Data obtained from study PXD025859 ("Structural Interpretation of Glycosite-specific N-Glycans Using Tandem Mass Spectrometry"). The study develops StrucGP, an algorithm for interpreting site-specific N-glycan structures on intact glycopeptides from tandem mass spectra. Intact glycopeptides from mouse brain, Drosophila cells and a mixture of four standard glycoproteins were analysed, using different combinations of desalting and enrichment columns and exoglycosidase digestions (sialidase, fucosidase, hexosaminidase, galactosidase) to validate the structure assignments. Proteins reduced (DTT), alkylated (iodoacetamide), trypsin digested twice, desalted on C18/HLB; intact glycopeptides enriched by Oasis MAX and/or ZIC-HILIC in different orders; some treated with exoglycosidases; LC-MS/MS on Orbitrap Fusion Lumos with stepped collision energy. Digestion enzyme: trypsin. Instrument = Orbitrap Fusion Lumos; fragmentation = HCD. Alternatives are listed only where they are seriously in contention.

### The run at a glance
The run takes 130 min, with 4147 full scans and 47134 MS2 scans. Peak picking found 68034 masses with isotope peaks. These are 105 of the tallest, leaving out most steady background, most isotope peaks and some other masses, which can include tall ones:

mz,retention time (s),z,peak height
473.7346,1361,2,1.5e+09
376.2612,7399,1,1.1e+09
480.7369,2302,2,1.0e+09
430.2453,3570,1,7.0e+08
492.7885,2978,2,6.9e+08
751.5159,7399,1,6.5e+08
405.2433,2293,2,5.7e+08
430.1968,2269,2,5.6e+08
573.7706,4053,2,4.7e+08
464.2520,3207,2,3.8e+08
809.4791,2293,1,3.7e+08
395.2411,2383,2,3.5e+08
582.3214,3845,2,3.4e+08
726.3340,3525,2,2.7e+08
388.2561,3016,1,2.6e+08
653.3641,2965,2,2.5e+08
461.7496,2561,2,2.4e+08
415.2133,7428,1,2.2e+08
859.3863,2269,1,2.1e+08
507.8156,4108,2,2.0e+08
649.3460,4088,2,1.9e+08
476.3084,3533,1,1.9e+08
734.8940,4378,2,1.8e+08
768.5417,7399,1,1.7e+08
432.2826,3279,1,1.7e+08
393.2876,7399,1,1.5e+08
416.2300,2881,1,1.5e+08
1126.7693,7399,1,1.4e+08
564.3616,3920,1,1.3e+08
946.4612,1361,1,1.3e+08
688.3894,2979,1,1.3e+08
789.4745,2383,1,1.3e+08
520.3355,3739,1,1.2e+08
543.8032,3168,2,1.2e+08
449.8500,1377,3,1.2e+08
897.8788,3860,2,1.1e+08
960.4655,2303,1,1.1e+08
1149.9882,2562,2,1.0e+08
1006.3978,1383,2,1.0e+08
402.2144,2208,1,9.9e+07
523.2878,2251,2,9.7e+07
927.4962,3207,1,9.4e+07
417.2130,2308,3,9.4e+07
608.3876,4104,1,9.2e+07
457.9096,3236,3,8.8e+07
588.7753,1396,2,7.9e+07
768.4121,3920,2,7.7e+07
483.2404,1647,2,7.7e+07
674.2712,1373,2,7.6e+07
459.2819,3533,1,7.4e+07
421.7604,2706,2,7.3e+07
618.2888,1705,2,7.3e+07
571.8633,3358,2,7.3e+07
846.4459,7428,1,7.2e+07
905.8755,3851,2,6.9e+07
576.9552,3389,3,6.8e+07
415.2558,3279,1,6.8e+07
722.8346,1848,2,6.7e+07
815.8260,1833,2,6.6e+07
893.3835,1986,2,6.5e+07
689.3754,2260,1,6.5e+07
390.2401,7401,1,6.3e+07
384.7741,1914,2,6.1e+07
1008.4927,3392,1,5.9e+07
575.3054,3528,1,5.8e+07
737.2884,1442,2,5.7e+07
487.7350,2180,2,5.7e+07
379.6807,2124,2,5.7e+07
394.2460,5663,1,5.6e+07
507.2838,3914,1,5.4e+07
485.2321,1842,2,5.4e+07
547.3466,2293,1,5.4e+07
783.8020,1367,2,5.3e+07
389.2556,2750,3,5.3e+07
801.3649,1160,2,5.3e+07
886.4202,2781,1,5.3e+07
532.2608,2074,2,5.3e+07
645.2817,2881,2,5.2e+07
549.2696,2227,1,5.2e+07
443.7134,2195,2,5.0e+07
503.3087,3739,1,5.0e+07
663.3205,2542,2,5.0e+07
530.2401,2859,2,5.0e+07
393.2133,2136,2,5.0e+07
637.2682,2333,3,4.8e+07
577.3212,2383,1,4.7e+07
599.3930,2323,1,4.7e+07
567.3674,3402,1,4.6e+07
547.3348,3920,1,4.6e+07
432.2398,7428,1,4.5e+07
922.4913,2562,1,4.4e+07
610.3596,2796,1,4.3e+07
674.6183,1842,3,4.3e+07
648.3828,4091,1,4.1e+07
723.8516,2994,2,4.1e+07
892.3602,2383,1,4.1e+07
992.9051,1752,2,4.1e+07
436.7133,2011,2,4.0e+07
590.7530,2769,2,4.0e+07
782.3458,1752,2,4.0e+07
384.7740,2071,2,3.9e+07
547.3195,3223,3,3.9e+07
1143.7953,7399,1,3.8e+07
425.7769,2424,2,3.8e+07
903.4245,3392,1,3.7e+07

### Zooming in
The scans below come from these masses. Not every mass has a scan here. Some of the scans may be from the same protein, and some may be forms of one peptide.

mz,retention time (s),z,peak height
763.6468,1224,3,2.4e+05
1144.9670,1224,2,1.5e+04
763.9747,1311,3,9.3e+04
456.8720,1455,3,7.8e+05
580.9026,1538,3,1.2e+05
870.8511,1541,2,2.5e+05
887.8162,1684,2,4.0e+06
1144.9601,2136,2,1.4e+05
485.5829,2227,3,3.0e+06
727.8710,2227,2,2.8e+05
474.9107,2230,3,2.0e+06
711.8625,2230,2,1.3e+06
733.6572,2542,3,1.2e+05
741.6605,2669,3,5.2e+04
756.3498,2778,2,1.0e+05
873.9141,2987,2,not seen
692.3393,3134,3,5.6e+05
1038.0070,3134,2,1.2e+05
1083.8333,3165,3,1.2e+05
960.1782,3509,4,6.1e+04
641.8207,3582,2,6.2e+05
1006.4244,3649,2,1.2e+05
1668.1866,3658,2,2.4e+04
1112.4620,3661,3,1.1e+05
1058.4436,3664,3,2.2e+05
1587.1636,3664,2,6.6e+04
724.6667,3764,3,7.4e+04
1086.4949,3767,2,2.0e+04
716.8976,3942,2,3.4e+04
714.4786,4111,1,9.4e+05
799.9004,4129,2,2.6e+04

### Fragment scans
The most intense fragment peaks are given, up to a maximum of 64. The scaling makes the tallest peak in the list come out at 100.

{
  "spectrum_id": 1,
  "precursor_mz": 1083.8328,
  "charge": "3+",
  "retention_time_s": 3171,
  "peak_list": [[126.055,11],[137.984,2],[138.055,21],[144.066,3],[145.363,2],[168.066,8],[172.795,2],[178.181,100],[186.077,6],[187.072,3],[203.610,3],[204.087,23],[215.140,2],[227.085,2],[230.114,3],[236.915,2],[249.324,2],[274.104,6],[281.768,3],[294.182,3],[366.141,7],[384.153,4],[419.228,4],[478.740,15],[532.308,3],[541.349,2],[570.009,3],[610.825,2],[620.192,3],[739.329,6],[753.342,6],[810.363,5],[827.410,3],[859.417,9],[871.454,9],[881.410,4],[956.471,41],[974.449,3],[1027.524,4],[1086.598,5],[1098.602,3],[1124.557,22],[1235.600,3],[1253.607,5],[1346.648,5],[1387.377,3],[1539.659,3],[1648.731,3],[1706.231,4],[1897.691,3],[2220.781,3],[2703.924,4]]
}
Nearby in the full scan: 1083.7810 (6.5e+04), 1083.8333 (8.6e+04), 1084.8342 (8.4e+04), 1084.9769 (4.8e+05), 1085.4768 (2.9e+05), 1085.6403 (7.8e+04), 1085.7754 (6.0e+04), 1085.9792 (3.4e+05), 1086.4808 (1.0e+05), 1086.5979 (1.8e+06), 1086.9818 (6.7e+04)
Best hit: GEGESPPVNGTDEAAGATGDAIEPAPPSQEAEAK (uncertain)
Source protein: MARCKS-related protein (Marcksl1, P28667), if the peptide is right
Assigned peaks:
y8 859.417
y9 956.471
y9++ 478.740
y11 1124.557
y12 1253.607
b2 187.072
b8 753.342
b17 1539.659
y12-H2O 1235.600
internal GAT 230.114
internal GES 274.104
internal PPV 294.182

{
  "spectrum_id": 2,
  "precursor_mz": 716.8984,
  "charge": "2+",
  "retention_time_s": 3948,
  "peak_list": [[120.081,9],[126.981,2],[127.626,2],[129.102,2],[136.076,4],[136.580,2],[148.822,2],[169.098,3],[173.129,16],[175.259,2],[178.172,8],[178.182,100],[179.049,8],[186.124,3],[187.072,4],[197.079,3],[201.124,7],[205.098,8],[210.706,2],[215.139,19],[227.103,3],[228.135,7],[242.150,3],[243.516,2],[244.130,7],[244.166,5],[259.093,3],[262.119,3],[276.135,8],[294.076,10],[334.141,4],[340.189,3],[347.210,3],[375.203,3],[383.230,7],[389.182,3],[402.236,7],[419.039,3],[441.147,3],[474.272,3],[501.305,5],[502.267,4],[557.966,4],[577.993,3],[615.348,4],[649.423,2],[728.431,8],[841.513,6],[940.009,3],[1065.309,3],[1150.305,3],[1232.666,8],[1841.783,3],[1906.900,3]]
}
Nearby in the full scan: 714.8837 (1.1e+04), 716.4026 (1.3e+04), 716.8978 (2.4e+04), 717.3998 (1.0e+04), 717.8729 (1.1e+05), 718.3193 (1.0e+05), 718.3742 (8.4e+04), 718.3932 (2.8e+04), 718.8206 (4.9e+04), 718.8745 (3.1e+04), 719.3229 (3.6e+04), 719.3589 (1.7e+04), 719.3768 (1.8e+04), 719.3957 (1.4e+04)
Best hit: SLGGNYLLNVGPTK (probable)
Source protein: Tissue alpha-L-fucosidase (FUCA1, Q2KIM0, Bos taurus)
Assigned peaks:
y4 402.236
y5 501.305
y6 615.348
y7 728.431
y8 841.513
y12 1232.666
b2 201.124
y1-H2O 129.102
a2 173.129
Imm-Y 136.076

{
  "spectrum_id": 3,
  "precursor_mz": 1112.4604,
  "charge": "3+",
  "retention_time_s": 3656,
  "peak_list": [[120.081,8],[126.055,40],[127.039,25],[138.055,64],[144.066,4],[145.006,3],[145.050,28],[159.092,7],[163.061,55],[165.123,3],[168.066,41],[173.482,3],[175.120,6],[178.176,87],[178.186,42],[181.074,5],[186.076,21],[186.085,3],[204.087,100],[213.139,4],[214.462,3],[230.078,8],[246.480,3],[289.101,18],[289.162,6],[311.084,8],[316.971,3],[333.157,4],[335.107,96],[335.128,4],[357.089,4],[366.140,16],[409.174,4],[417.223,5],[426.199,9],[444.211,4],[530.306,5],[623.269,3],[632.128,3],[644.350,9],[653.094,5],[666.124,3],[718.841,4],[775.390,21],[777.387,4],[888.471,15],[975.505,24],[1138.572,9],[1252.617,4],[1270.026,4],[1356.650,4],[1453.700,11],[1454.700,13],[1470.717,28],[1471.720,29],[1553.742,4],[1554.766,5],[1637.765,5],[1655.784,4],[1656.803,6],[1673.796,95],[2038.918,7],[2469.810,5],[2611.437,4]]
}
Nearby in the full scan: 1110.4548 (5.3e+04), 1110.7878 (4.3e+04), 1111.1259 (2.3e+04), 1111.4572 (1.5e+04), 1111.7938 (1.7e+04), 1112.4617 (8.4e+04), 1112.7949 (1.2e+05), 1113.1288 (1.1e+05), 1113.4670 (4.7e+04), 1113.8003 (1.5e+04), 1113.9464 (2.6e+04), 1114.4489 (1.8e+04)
Best hit: FAN[+1864.6342]YSIMNLQNR (probable)
Source protein: Glutamate receptor ionotropic, NMDA 1 (Grin1, P35438)
Assigned peaks:
y1 175.120
y2 289.162
y3 417.223
y4 530.306
y5 644.350
y6 775.390
y7 888.471
y8 975.505
y9 1138.572
y10 1252.617
b3 333.157
HexNAc fragment 138.055
HexNAc fragment 144.066
HexNAc-2H2O 168.066
HexNAc-H2O 186.076
HexNAc 204.087
HexHexNAc 366.140
Y0 1470.717
Y1 1673.796
Y3 2038.918
Imm-F 120.081
Y0 isotope 1471.720

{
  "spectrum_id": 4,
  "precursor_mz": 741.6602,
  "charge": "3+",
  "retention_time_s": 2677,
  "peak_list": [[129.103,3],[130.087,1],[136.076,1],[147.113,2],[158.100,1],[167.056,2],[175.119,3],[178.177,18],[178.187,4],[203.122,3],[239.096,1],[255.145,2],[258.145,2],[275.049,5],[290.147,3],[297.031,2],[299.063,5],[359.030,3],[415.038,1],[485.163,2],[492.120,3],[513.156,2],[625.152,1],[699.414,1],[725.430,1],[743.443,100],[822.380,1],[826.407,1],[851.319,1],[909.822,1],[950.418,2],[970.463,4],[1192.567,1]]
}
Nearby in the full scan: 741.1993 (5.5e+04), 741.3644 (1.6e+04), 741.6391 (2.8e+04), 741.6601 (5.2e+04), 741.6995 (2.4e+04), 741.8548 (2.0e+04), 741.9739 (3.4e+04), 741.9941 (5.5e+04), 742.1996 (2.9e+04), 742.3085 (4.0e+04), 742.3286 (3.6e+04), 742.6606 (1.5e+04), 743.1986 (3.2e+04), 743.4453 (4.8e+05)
Best hit: MVSSEGSTESEHLEGMEAGQK (uncertain)
Source protein: Liprin-alpha-2 (Ppfia2, Q8BSS9), if the peptide is right
Assigned peaks:
y1 147.113
y1-H2O 129.103
y1-NH3 130.087
y2-NH3 258.145
a2 203.122

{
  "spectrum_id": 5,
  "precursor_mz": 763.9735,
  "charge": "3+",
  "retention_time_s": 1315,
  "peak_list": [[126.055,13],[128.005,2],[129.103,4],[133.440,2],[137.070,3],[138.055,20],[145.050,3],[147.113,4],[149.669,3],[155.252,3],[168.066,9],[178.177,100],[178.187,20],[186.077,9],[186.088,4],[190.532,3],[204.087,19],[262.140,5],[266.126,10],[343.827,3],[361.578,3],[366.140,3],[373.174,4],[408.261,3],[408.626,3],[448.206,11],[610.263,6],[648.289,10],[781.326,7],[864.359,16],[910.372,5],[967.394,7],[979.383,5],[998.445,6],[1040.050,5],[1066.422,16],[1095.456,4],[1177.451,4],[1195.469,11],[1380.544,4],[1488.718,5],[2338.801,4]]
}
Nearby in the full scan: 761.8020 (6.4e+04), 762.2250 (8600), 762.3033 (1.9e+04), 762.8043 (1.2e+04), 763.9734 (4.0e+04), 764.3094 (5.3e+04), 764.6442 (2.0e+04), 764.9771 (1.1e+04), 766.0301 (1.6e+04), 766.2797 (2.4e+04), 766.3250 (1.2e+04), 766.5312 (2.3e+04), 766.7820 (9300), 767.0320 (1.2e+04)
Best hit: HQSEQGNQ[+0.9840]GQESDSEAEGEDK (probable)
Source protein: SPARC-like protein 1 (Sparcl1, P70663)
Assigned peaks:
y1 147.113
y2 262.140
y4 448.206
y6 648.289
y8 864.359
y9 979.383
y10 1066.422
y11 1195.469
y13 1380.544
b2 266.126
b5 610.263
b7 781.326
b8 910.372
b9 967.394
b10 1095.456
y1-H2O 129.103
y3-H2O 373.174
y11-H2O 1177.451

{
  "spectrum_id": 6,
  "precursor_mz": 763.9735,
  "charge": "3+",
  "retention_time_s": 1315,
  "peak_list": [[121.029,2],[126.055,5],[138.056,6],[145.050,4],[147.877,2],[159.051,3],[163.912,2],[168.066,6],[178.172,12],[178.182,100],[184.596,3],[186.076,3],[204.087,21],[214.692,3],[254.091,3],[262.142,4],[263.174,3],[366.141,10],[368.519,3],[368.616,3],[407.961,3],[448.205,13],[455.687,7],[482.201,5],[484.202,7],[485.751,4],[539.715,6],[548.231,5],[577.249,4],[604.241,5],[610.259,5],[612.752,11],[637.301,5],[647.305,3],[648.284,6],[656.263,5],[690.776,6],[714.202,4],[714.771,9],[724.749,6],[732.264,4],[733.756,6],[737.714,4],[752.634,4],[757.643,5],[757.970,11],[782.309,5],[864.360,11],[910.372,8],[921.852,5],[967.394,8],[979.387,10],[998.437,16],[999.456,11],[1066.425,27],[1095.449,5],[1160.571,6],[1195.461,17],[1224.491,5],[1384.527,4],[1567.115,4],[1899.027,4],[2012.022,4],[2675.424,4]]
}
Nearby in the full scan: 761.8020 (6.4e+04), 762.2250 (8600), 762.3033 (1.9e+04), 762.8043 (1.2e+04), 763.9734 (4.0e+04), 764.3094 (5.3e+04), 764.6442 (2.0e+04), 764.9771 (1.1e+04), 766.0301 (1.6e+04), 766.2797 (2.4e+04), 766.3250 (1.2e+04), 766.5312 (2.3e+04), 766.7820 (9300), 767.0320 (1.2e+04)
Same precursor as scan 5 and at about the same time. A modification may sit on another residue here, which would move the fragments between the two sites. Recurring here: scan 5's b10, y2, y4, y6, y8, y9, y10 and y11.
Best hit: HQSEQGN[+0.9840]QGQESDSEAEGEDK (probable)
Source protein: SPARC-like protein 1 (Sparcl1, P70663)
Assigned peaks:
y2 262.142
y4 448.205
y5 577.249
y6 648.284
y8 864.360
y9 979.387
y10 1066.425
y11 1195.461
y13++ 690.776
b4 482.201
b5 610.259
b7 782.309
b8 910.372
b8++ 455.687
b9 967.394
b9++ 484.202
b10 1095.449
b10++ 548.231
b11 1224.491
b11++ 612.752
b12++ 656.263
b17++ 921.852
b10-NH3++ 539.715
b11-NH3++ 604.241
prec-H2O+++ 757.970

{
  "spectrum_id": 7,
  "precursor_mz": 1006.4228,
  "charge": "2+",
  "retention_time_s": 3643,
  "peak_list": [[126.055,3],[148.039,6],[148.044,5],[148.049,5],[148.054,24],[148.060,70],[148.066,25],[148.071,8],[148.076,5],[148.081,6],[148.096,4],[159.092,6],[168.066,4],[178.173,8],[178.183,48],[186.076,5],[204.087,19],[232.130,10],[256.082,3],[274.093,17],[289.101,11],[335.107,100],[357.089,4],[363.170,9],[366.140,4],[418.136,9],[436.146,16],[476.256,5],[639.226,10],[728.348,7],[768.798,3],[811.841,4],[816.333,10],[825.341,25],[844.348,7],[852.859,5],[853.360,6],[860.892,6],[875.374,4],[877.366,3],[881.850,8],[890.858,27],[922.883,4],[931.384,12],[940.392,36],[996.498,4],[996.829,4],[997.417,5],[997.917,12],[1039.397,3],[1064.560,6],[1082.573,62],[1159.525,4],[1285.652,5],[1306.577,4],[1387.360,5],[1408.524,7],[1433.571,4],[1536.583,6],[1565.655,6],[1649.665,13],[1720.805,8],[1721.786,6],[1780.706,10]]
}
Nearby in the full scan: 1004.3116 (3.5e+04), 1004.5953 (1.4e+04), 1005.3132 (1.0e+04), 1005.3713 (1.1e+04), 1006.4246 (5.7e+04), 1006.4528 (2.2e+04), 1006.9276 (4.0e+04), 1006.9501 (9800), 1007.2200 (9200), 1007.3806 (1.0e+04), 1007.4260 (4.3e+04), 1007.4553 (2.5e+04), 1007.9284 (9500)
Best hit: GSQSSGSDSDSHFEQLMVN (probable)
Source protein: Liprin-alpha-2 (Ppfia2, Q8BSS9)
Assigned peaks:
y2 232.130
y3 363.170
y4 476.256
y11 1306.577
y14 1565.655
b14 1408.524
b15 1536.583
b15++ 768.798
b16 1649.665
b16++ 825.341
b17 1780.706
b17++ 890.858
b18++ 940.392
b16-H2O++ 816.333
b17-H2O++ 881.850
b18-H2O++ 931.384
prec-H2O++ 997.417

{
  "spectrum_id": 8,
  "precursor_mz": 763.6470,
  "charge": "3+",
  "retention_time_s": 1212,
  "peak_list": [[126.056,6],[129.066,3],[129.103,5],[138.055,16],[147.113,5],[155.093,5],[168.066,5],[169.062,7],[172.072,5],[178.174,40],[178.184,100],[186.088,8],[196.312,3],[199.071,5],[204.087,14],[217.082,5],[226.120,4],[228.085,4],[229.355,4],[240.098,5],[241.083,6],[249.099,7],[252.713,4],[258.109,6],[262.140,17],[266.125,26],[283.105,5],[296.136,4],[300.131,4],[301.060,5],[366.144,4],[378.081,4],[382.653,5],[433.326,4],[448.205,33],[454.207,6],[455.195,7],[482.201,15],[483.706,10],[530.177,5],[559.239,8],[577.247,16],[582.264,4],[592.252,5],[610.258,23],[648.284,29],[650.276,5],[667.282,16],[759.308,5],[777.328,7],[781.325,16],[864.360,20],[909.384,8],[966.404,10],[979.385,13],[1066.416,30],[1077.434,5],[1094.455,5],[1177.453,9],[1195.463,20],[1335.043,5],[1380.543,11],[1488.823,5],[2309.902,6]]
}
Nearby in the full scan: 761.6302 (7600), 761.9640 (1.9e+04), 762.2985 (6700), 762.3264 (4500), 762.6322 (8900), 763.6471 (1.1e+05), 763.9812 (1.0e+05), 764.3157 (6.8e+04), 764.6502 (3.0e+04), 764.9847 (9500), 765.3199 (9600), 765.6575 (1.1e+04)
Relative to scan 5, the neutral mass is about 0.98 Da lighter. Shared peaks include scan 5's y2, y4, y6, y8, y9, y10, y11 and y13. Shifted by that mass: scan 5's b8 to 909.384, b9 to 966.404, b10 to 1094.455.
Best hit: HQSEQGNQGQESDSEAEGEDK (secure)
Source protein: SPARC-like protein 1 (Sparcl1, P70663)
Assigned peaks:
y1 147.113
y2 262.140
y4 448.205
y5 577.247
y6 648.284
y7 777.328
y8 864.360
y9 979.385
y10 1066.416
y11 1195.463
y13 1380.543
b2 266.125
b4 482.201
b5 610.258
b6 667.282
b7 781.325
b8 909.384
b8++ 455.195
b9 966.404
b9++ 483.706
b10 1094.455
y1-H2O 129.103
y5-H2O 559.239
y11-H2O 1177.453
b2-NH3 249.099
b5-H2O 592.252
b7-NH3++ 382.653
b10-NH3 1077.434
a4 454.207
a5 582.264
internal GN 172.072
internal QG 186.088
internal SE-H2O 199.071
internal SE 217.082
internal EQ-H2O 240.098
internal EQ 258.109
internal QGN 300.131

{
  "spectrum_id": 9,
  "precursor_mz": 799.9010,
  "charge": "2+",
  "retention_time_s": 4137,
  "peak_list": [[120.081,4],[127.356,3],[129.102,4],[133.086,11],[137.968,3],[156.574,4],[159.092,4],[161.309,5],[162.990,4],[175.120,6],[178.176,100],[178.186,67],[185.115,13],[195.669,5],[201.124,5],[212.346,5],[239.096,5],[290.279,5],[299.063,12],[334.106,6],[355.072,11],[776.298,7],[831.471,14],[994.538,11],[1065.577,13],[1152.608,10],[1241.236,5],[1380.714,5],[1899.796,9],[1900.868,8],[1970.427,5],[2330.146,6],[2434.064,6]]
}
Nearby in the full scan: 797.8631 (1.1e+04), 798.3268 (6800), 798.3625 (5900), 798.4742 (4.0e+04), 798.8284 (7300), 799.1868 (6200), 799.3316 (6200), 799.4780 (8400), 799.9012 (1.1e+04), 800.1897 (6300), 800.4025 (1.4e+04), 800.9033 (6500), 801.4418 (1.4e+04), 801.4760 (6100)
Best hit: MSDLSAYGSSIQALR (secure)
Source protein: Spectrin alpha chain, non-erythrocytic 1 (Sptan1, P16546)
Assigned peaks:
y1 175.120
y8 831.471
y9 994.538
y10 1065.577
y11 1152.608
y13 1380.714
b3 334.106

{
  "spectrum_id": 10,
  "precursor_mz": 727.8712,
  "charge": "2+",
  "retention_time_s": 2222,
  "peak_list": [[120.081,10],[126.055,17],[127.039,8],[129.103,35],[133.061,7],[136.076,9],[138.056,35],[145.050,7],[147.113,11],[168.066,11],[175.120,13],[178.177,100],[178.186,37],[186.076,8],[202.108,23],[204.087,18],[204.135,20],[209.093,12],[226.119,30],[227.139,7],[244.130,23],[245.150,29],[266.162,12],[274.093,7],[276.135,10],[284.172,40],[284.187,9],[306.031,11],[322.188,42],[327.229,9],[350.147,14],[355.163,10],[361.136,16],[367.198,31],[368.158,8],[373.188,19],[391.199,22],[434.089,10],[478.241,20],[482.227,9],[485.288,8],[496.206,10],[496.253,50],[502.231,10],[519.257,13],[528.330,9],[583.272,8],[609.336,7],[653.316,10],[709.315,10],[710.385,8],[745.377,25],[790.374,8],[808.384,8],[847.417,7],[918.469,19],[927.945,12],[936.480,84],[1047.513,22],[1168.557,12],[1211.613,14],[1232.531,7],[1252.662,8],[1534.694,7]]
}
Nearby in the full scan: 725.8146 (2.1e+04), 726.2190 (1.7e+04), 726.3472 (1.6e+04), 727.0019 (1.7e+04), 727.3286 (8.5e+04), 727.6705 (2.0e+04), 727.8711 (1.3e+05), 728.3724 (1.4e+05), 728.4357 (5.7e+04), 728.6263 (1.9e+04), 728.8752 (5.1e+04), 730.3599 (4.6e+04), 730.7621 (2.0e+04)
Best hit: DKFQPETLPDHK (secure)
Source protein: Tissue alpha-L-fucosidase (FUCA1, Q2KIM0, Bos taurus)
Assigned peaks:
y1 147.113
y2 284.172
y4 496.253
y5 609.336
y6 710.385
y8 936.480
y10 1211.613
b2 244.130
b3 391.199
b4 519.257
y1-H2O 129.103
y2-H2O 266.162
y4-H2O 478.241
y8-H2O 918.469
y9-NH3 1047.513
b2-H2O 226.119
b3-H2O 373.188
b4-NH3 502.231
internal PDH 350.147
internal QPE 355.163
internal PETLPD 653.316
Imm-F 120.081

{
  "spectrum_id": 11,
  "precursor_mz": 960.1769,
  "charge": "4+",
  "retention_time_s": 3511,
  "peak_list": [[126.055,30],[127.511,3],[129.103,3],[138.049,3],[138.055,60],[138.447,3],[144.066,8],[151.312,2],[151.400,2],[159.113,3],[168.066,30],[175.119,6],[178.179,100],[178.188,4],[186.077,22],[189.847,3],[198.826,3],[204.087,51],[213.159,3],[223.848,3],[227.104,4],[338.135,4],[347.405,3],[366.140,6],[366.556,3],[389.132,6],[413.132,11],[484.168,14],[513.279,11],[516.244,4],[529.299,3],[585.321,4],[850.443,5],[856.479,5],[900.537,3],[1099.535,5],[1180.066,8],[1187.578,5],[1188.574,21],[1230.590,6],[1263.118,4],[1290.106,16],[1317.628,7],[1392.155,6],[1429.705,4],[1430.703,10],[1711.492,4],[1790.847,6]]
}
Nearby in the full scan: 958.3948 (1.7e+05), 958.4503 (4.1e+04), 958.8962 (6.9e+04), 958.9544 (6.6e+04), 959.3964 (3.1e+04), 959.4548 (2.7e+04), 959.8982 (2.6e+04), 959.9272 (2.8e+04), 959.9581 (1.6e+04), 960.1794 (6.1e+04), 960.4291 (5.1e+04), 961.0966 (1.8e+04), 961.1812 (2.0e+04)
Best hit: unidentified

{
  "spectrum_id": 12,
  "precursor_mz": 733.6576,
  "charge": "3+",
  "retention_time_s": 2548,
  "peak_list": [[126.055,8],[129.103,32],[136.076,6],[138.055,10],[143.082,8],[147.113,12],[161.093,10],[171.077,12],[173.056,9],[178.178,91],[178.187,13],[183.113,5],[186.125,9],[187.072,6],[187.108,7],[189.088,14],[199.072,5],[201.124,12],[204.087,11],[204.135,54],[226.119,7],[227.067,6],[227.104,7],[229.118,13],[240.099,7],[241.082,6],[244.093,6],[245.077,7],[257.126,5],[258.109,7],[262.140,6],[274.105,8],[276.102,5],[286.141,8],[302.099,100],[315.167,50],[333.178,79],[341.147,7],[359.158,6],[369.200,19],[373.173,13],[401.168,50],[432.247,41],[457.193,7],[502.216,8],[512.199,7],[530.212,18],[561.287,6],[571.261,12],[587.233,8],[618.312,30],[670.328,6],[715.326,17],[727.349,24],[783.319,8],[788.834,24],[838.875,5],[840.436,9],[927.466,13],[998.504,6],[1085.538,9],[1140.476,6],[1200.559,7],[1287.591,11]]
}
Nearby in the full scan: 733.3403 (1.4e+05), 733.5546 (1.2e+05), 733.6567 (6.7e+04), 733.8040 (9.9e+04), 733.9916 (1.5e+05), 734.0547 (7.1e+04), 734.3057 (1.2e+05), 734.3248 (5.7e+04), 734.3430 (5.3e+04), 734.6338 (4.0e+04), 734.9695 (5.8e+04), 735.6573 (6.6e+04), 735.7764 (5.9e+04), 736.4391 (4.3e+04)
Best hit: STSTSTSMESDSASLGVSDHGR (secure)
Source protein: Brefeldin A-inhibited guanine nucleotide-exchange protein 3 (Arfgef3, Q3UGY8)
Assigned peaks:
y3 369.200
y5 571.261
y6 670.328
y7 727.349
y8 840.436
y9 927.466
y10 998.504
y11 1085.538
y12 1200.559
y13 1287.591
b2 189.088
b8 783.319
b2-H2O 171.077
b3-H2O 258.109
b4-H2O 359.158
a2 161.093

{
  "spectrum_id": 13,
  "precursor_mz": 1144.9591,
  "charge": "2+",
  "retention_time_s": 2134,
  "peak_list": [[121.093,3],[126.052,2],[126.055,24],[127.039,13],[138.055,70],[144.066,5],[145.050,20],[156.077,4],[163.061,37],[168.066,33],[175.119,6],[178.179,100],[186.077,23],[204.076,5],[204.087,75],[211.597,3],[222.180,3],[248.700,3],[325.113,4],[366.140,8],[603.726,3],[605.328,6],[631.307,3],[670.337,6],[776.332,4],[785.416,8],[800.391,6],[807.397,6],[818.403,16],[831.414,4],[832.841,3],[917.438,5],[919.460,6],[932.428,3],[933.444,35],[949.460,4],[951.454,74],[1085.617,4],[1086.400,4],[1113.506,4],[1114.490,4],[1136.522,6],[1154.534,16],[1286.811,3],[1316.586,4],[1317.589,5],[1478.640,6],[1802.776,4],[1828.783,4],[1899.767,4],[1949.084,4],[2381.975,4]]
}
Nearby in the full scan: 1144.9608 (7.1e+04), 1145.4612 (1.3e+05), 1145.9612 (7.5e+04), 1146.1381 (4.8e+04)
Best hit: unknown

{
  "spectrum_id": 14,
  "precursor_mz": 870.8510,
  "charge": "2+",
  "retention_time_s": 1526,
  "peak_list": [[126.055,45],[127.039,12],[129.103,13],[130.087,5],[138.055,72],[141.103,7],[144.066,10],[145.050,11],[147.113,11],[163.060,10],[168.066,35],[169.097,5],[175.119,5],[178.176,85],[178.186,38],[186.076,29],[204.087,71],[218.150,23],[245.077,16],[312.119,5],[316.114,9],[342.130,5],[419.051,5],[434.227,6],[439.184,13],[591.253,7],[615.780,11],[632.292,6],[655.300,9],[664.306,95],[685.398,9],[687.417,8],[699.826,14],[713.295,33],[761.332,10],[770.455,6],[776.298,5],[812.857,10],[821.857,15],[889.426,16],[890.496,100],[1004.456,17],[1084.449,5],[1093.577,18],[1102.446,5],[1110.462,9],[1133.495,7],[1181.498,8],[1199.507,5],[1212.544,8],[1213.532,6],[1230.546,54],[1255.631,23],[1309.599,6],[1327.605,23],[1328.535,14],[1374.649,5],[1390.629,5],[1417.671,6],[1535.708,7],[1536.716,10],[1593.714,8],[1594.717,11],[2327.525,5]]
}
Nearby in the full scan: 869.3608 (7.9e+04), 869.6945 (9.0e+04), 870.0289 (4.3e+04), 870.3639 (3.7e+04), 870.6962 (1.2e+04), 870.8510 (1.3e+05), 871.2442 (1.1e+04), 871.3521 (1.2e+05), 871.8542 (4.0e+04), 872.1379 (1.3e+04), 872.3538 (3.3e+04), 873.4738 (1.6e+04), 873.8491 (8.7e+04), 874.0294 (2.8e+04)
Best hit: EDAPPEDKES[+79.9663]ESEAK (probable)
Source protein: Phosphatidate cytidylyltransferase 2 (Cds2, Q99L43)
Assigned peaks:
y1 147.113
y2 218.150
y4 434.227
y11 1328.535
y12++ 713.295
b2 245.077
b3 316.114
y1-H2O 129.103
y1-NH3 130.087
y6-H3PO4 632.292
y7-H3PO4 761.332
y8-H3PO4 889.426
y9-H3PO4 1004.456
y10-H3PO4 1133.495
y11-H3PO4 1230.546
y11-H3PO4++ 615.780
y12-H3PO4 1327.605
y12-H3PO4++ 664.306
y13-H3PO4++ 699.826
prec-H3PO4++ 821.857
internal PED 342.130
internal PPED 439.184

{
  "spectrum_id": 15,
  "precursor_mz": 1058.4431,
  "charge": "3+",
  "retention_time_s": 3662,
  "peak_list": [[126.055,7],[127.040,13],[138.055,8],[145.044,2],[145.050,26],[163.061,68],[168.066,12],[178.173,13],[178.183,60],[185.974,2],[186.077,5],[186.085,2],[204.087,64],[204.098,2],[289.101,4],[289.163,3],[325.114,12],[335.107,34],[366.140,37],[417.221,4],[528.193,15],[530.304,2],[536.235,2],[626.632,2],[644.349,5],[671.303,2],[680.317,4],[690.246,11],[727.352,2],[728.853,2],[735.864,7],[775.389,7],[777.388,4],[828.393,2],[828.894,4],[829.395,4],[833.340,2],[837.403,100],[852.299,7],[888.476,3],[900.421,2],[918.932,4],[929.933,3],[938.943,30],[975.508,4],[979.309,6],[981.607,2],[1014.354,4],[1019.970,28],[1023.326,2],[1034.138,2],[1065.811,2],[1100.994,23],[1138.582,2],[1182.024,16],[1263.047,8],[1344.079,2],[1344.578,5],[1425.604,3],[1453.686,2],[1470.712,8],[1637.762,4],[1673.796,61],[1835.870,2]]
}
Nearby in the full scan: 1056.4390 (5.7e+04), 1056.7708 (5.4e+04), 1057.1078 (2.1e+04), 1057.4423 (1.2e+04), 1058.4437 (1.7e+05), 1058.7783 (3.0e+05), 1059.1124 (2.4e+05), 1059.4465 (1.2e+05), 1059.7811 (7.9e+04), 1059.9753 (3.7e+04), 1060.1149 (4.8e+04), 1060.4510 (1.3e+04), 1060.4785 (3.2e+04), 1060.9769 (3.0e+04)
Best hit: FAN[+1702.5813]YSIMNLQNR (probable)
Source protein: Glutamate receptor ionotropic, NMDA 1 (Grin1, P35438)
Assigned peaks:
y2 289.163
y3 417.221
y4 530.304
y5 644.349
y6 775.389
y7 888.476
y8 975.508
HexNAc fragment 138.055
HexNAc-2H2O 168.066
HexNAc-H2O 186.077
HexNAc 204.087
HexHexNAc 366.140
Hex2HexNAc 528.193
Y3+++ 680.317
Y0++ 735.864
Y1++ 837.403
Y2++ 938.943
Y3++ 1019.970
Y4++ 1100.994
Y5++ 1182.024
Y0 1470.712
Y1 1673.796

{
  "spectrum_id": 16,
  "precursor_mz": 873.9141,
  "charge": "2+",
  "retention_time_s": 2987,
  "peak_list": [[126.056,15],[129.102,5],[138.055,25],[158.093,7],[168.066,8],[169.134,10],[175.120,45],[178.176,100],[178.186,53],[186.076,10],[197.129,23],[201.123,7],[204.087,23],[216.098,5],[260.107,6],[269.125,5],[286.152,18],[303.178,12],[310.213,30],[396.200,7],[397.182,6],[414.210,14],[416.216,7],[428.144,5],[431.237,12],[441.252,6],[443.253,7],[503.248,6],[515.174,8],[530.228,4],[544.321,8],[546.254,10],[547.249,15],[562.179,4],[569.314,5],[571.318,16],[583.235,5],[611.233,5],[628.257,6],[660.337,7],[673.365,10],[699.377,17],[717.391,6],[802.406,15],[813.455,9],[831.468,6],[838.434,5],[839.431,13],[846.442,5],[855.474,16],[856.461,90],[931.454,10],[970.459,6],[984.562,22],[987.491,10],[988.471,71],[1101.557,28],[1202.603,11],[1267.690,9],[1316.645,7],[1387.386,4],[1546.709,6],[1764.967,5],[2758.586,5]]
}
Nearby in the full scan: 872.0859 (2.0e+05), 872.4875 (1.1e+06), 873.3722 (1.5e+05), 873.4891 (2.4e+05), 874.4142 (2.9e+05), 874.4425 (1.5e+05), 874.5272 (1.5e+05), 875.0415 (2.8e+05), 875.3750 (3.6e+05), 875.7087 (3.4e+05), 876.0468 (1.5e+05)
Best hit: LSDDNTIGQ[+0.9840]EEIQQR (secure)
Source protein: Spectrin alpha chain, non-erythrocytic 1 (Sptan1, P16546)
Assigned peaks:
y1 175.120
y2 303.178
y3 431.237
y4 544.321
y5 673.365
y6 802.406
y7 931.454
y8 988.471
y9 1101.557
y10 1202.603
y11 1316.645
y13 1546.709
b2 201.123
y1-NH3 158.093
y2-NH3 286.152
y3-NH3 414.210
y8-H2O 970.459
b6-H2O 628.257

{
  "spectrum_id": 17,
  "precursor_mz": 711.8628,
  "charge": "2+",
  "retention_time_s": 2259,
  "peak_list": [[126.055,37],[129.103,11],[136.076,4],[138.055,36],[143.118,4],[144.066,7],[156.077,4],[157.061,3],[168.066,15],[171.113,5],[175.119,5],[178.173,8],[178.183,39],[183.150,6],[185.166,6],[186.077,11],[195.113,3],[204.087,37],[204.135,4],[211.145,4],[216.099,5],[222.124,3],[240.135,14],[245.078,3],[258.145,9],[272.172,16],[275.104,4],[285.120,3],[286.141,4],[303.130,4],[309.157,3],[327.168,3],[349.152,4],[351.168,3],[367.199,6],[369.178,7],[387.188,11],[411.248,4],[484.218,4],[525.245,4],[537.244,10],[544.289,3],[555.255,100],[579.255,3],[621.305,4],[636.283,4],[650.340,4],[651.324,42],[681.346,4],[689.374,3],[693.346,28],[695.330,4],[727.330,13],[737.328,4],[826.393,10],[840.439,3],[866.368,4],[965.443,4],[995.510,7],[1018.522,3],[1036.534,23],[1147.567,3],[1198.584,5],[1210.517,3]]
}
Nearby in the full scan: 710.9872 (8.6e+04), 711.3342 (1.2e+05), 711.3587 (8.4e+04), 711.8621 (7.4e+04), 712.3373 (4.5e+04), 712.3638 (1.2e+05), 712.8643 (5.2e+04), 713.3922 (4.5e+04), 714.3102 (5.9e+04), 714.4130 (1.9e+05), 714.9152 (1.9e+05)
Best hit: EKEPIVGSTDYGK (secure)
Source protein: Spectrin alpha chain, non-erythrocytic 1 (Sptan1, P16546)
Assigned peaks:
y2 204.135
y3 367.199
y7 727.330
y8 826.393
y10 1036.534
b2 258.145
b3 387.188
b8 840.439
y1-H2O 129.103
y10-H2O 1018.522
y11-H2O 1147.567
b2-H2O 240.135
b3-H2O 369.178
Imm-Y 136.076

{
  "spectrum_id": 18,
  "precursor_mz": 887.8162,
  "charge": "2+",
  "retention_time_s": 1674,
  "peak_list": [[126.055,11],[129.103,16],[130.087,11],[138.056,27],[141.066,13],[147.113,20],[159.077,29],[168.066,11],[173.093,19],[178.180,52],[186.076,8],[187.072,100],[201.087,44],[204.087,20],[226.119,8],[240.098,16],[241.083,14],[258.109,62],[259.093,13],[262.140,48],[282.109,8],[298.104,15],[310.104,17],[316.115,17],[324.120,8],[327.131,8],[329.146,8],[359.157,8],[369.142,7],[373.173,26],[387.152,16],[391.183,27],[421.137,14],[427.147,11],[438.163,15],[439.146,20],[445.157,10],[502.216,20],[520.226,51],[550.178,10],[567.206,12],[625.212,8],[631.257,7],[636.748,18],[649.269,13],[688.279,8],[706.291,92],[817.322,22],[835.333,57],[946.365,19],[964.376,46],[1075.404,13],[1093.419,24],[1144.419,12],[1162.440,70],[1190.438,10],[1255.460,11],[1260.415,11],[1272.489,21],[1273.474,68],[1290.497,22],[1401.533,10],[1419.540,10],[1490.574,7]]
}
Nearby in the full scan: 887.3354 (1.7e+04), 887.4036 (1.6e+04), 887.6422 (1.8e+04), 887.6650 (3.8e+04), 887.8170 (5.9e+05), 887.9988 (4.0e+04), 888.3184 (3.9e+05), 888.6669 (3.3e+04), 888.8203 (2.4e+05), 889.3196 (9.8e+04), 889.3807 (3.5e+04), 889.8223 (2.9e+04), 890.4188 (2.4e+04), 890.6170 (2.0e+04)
Best hit: unidentified

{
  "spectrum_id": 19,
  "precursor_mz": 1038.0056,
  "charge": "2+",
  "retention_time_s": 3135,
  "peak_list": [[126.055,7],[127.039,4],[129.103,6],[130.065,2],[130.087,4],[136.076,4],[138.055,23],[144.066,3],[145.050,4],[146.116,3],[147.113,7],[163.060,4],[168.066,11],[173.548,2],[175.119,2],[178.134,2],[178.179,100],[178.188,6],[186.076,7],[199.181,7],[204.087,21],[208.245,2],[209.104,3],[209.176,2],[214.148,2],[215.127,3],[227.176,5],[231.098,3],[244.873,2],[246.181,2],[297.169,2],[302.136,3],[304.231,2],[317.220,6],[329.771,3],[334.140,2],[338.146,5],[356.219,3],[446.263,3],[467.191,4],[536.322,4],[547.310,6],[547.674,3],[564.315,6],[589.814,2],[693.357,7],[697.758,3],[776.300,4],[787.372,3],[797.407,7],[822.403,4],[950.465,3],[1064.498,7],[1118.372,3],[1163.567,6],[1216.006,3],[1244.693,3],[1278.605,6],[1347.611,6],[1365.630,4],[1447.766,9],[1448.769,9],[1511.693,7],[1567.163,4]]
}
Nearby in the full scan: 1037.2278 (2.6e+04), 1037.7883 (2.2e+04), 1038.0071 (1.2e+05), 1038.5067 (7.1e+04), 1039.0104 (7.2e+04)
Best hit: LLEAHEEQNVDSYTEAVK (secure)
Source protein: Alpha-soluble NSF attachment protein (Napa, Q9DB05)
Assigned peaks:
y1 147.113
y2 246.181
y3 317.220
y4 446.263
y5 547.310
y7 797.407
y13 1511.693
b2 227.176
b3 356.219
b5 564.315
b6 693.357
b7 822.403
b8 950.465
b9 1064.498
b10 1163.567
b11 1278.605
b12 1365.630
y1-H2O 129.103
y1-NH3 130.087
b12-H2O 1347.611
a2 199.181
a5 536.322
internal VDS 302.136
internal EAH 338.146
internal EAHE 467.191
Imm-Y 136.076

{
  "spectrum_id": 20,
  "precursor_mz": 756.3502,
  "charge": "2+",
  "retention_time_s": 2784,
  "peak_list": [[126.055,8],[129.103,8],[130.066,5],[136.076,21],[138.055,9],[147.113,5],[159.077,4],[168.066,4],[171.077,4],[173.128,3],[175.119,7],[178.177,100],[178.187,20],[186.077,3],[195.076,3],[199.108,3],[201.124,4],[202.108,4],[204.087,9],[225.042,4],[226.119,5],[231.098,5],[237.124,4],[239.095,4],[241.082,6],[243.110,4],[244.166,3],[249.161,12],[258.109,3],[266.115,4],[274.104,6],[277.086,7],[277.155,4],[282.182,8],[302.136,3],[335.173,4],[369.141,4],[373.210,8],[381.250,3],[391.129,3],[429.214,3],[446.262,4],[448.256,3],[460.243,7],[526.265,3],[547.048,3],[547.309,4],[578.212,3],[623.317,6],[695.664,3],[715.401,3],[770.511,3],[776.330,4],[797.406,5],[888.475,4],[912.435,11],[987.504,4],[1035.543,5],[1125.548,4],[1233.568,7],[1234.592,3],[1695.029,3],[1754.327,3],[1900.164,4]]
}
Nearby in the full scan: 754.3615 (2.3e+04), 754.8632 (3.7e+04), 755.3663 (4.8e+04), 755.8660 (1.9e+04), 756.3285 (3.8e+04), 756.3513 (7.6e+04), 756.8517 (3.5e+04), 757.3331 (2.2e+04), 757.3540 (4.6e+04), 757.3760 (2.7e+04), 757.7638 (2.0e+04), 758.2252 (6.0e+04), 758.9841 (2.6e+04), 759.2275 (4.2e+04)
Against scan 19, this peptide measures about 563.31 Da lighter. Shared peaks include scan 19's y1, y4, y5 and y7.
Best hit: EEQNVDSYTEAVK (probable)
Source protein: Alpha-soluble NSF attachment protein (Napa, Q9DB05)
Assigned peaks:
y1 147.113
y4 446.262
y5 547.309
y7 797.406
y8 912.435
y10 1125.548
y1-H2O 129.103
b2-H2O 241.082
b3-H2O 369.141
a2 231.098
Imm-Y 136.076

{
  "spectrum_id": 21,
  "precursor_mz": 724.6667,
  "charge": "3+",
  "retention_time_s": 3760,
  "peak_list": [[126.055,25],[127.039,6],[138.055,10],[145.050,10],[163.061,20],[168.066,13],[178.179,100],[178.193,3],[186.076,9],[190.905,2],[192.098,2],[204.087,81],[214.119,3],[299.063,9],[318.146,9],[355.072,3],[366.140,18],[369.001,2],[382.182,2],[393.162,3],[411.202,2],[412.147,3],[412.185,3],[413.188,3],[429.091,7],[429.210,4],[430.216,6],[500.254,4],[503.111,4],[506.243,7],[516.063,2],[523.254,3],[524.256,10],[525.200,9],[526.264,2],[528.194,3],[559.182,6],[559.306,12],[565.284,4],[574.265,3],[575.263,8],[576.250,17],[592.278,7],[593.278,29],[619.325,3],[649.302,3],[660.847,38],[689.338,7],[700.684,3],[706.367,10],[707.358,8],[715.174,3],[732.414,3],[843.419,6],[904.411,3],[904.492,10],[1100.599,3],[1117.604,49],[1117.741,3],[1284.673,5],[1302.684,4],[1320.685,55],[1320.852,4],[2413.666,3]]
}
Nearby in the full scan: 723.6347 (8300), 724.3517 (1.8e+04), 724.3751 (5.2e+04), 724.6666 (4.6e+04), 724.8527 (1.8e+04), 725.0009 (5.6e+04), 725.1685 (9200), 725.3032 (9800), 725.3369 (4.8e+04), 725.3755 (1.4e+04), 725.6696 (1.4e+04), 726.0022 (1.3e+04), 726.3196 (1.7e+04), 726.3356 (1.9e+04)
Best hit: N[+1054.3700]VTALLMEAR (probable)
Source protein: Glutamate receptor ionotropic, NMDA 1 (Grin1, P35438)
Assigned peaks:
y4 506.243
y5 619.325
y6 732.414
y8 904.492
b2 214.119
HexNAc fragment 138.055
HexNAc-2H2O 168.066
HexNAc-H2O 186.076
HexNAc 204.087
HexHexNAc 366.140
Hex2HexNAc 528.194
Y0++ 559.306
Y1++ 660.847
Y3++ 843.419
Y0 1117.604
Y1 1320.685

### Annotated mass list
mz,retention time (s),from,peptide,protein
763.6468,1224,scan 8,HQSEQGNQGQESDSEAEGEDK,Sparcl1
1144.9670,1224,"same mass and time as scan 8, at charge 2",HQSEQGNQGQESDSEAEGEDK,Sparcl1
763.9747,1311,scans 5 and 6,HQSEQGNQ[+0.9840]GQESDSEAEGEDK,Sparcl1
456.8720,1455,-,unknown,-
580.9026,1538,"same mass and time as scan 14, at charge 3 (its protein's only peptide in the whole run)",EDAPPEDKES[+79.9663]ESEAK,Cds2 (rests on one peptide)
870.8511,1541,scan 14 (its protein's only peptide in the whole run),EDAPPEDKES[+79.9663]ESEAK,Cds2 (rests on one peptide)
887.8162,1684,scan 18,unknown,-
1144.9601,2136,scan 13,unknown,-
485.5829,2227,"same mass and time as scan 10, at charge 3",DKFQPETLPDHK,FUCA1
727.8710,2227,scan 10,DKFQPETLPDHK,FUCA1
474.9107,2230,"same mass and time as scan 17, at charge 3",EKEPIVGSTDYGK,Sptan1
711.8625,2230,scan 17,EKEPIVGSTDYGK,Sptan1
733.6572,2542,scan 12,STSTSTSMESDSASLGVSDHGR,Arfgef3
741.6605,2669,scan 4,MVSSEGSTESEHLEGMEAGQK (uncertain),"Ppfia2, if the peptide is right"
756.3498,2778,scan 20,EEQNVDSYTEAVK,Napa
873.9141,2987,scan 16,LSDDNTIGQ[+0.9840]EEIQQR,Sptan1
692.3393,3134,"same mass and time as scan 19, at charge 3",LLEAHEEQNVDSYTEAVK,Napa
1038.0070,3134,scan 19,LLEAHEEQNVDSYTEAVK,Napa
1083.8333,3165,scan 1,GEGESPPVNGTDEAAGATGDAIEPAPPSQEAEAK (uncertain),"Marcksl1, if the peptide is right"
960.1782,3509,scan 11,unknown,-
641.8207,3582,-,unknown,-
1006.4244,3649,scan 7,GSQSSGSDSDSHFEQLMVN,Ppfia2
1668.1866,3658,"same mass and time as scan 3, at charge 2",FAN[+1864.6342]YSIMNLQNR,Grin1
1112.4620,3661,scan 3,FAN[+1864.6342]YSIMNLQNR,Grin1
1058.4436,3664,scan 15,FAN[+1702.5813]YSIMNLQNR,Grin1
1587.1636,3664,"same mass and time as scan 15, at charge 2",FAN[+1702.5813]YSIMNLQNR,Grin1
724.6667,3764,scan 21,N[+1054.3700]VTALLMEAR,Grin1
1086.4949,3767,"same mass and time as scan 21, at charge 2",N[+1054.3700]VTALLMEAR,Grin1
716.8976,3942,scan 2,SLGGNYLLNVGPTK,FUCA1
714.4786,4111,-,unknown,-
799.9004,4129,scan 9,MSDLSAYGSSIQALR,Sptan1

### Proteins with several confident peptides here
- Scans 2 and 10: 2 peptides of Tissue alpha-L-fucosidase (FUCA1, Q2KIM0, Bos taurus). These scans cover residues 284-295 and 333-346 of its 468 residues.
- Scans 3, 15 and 21: 2 peptides of Glutamate receptor ionotropic, NMDA 1 (Grin1, P35438). These scans cover residues 203-212 and 348-359 of its 938 residues.
- Scans 9, 16 and 17: 3 peptides of Spectrin alpha chain, non-erythrocytic 1 (Sptan1, P16546). These scans cover residues 908-920, 936-950 and 1830-1844 of its 2472 residues.
- Scans 19 and 20: 2 peptides of Alpha-soluble NSF attachment protein (Napa, Q9DB05). These scans cover residues 247-264 of its 295 residues.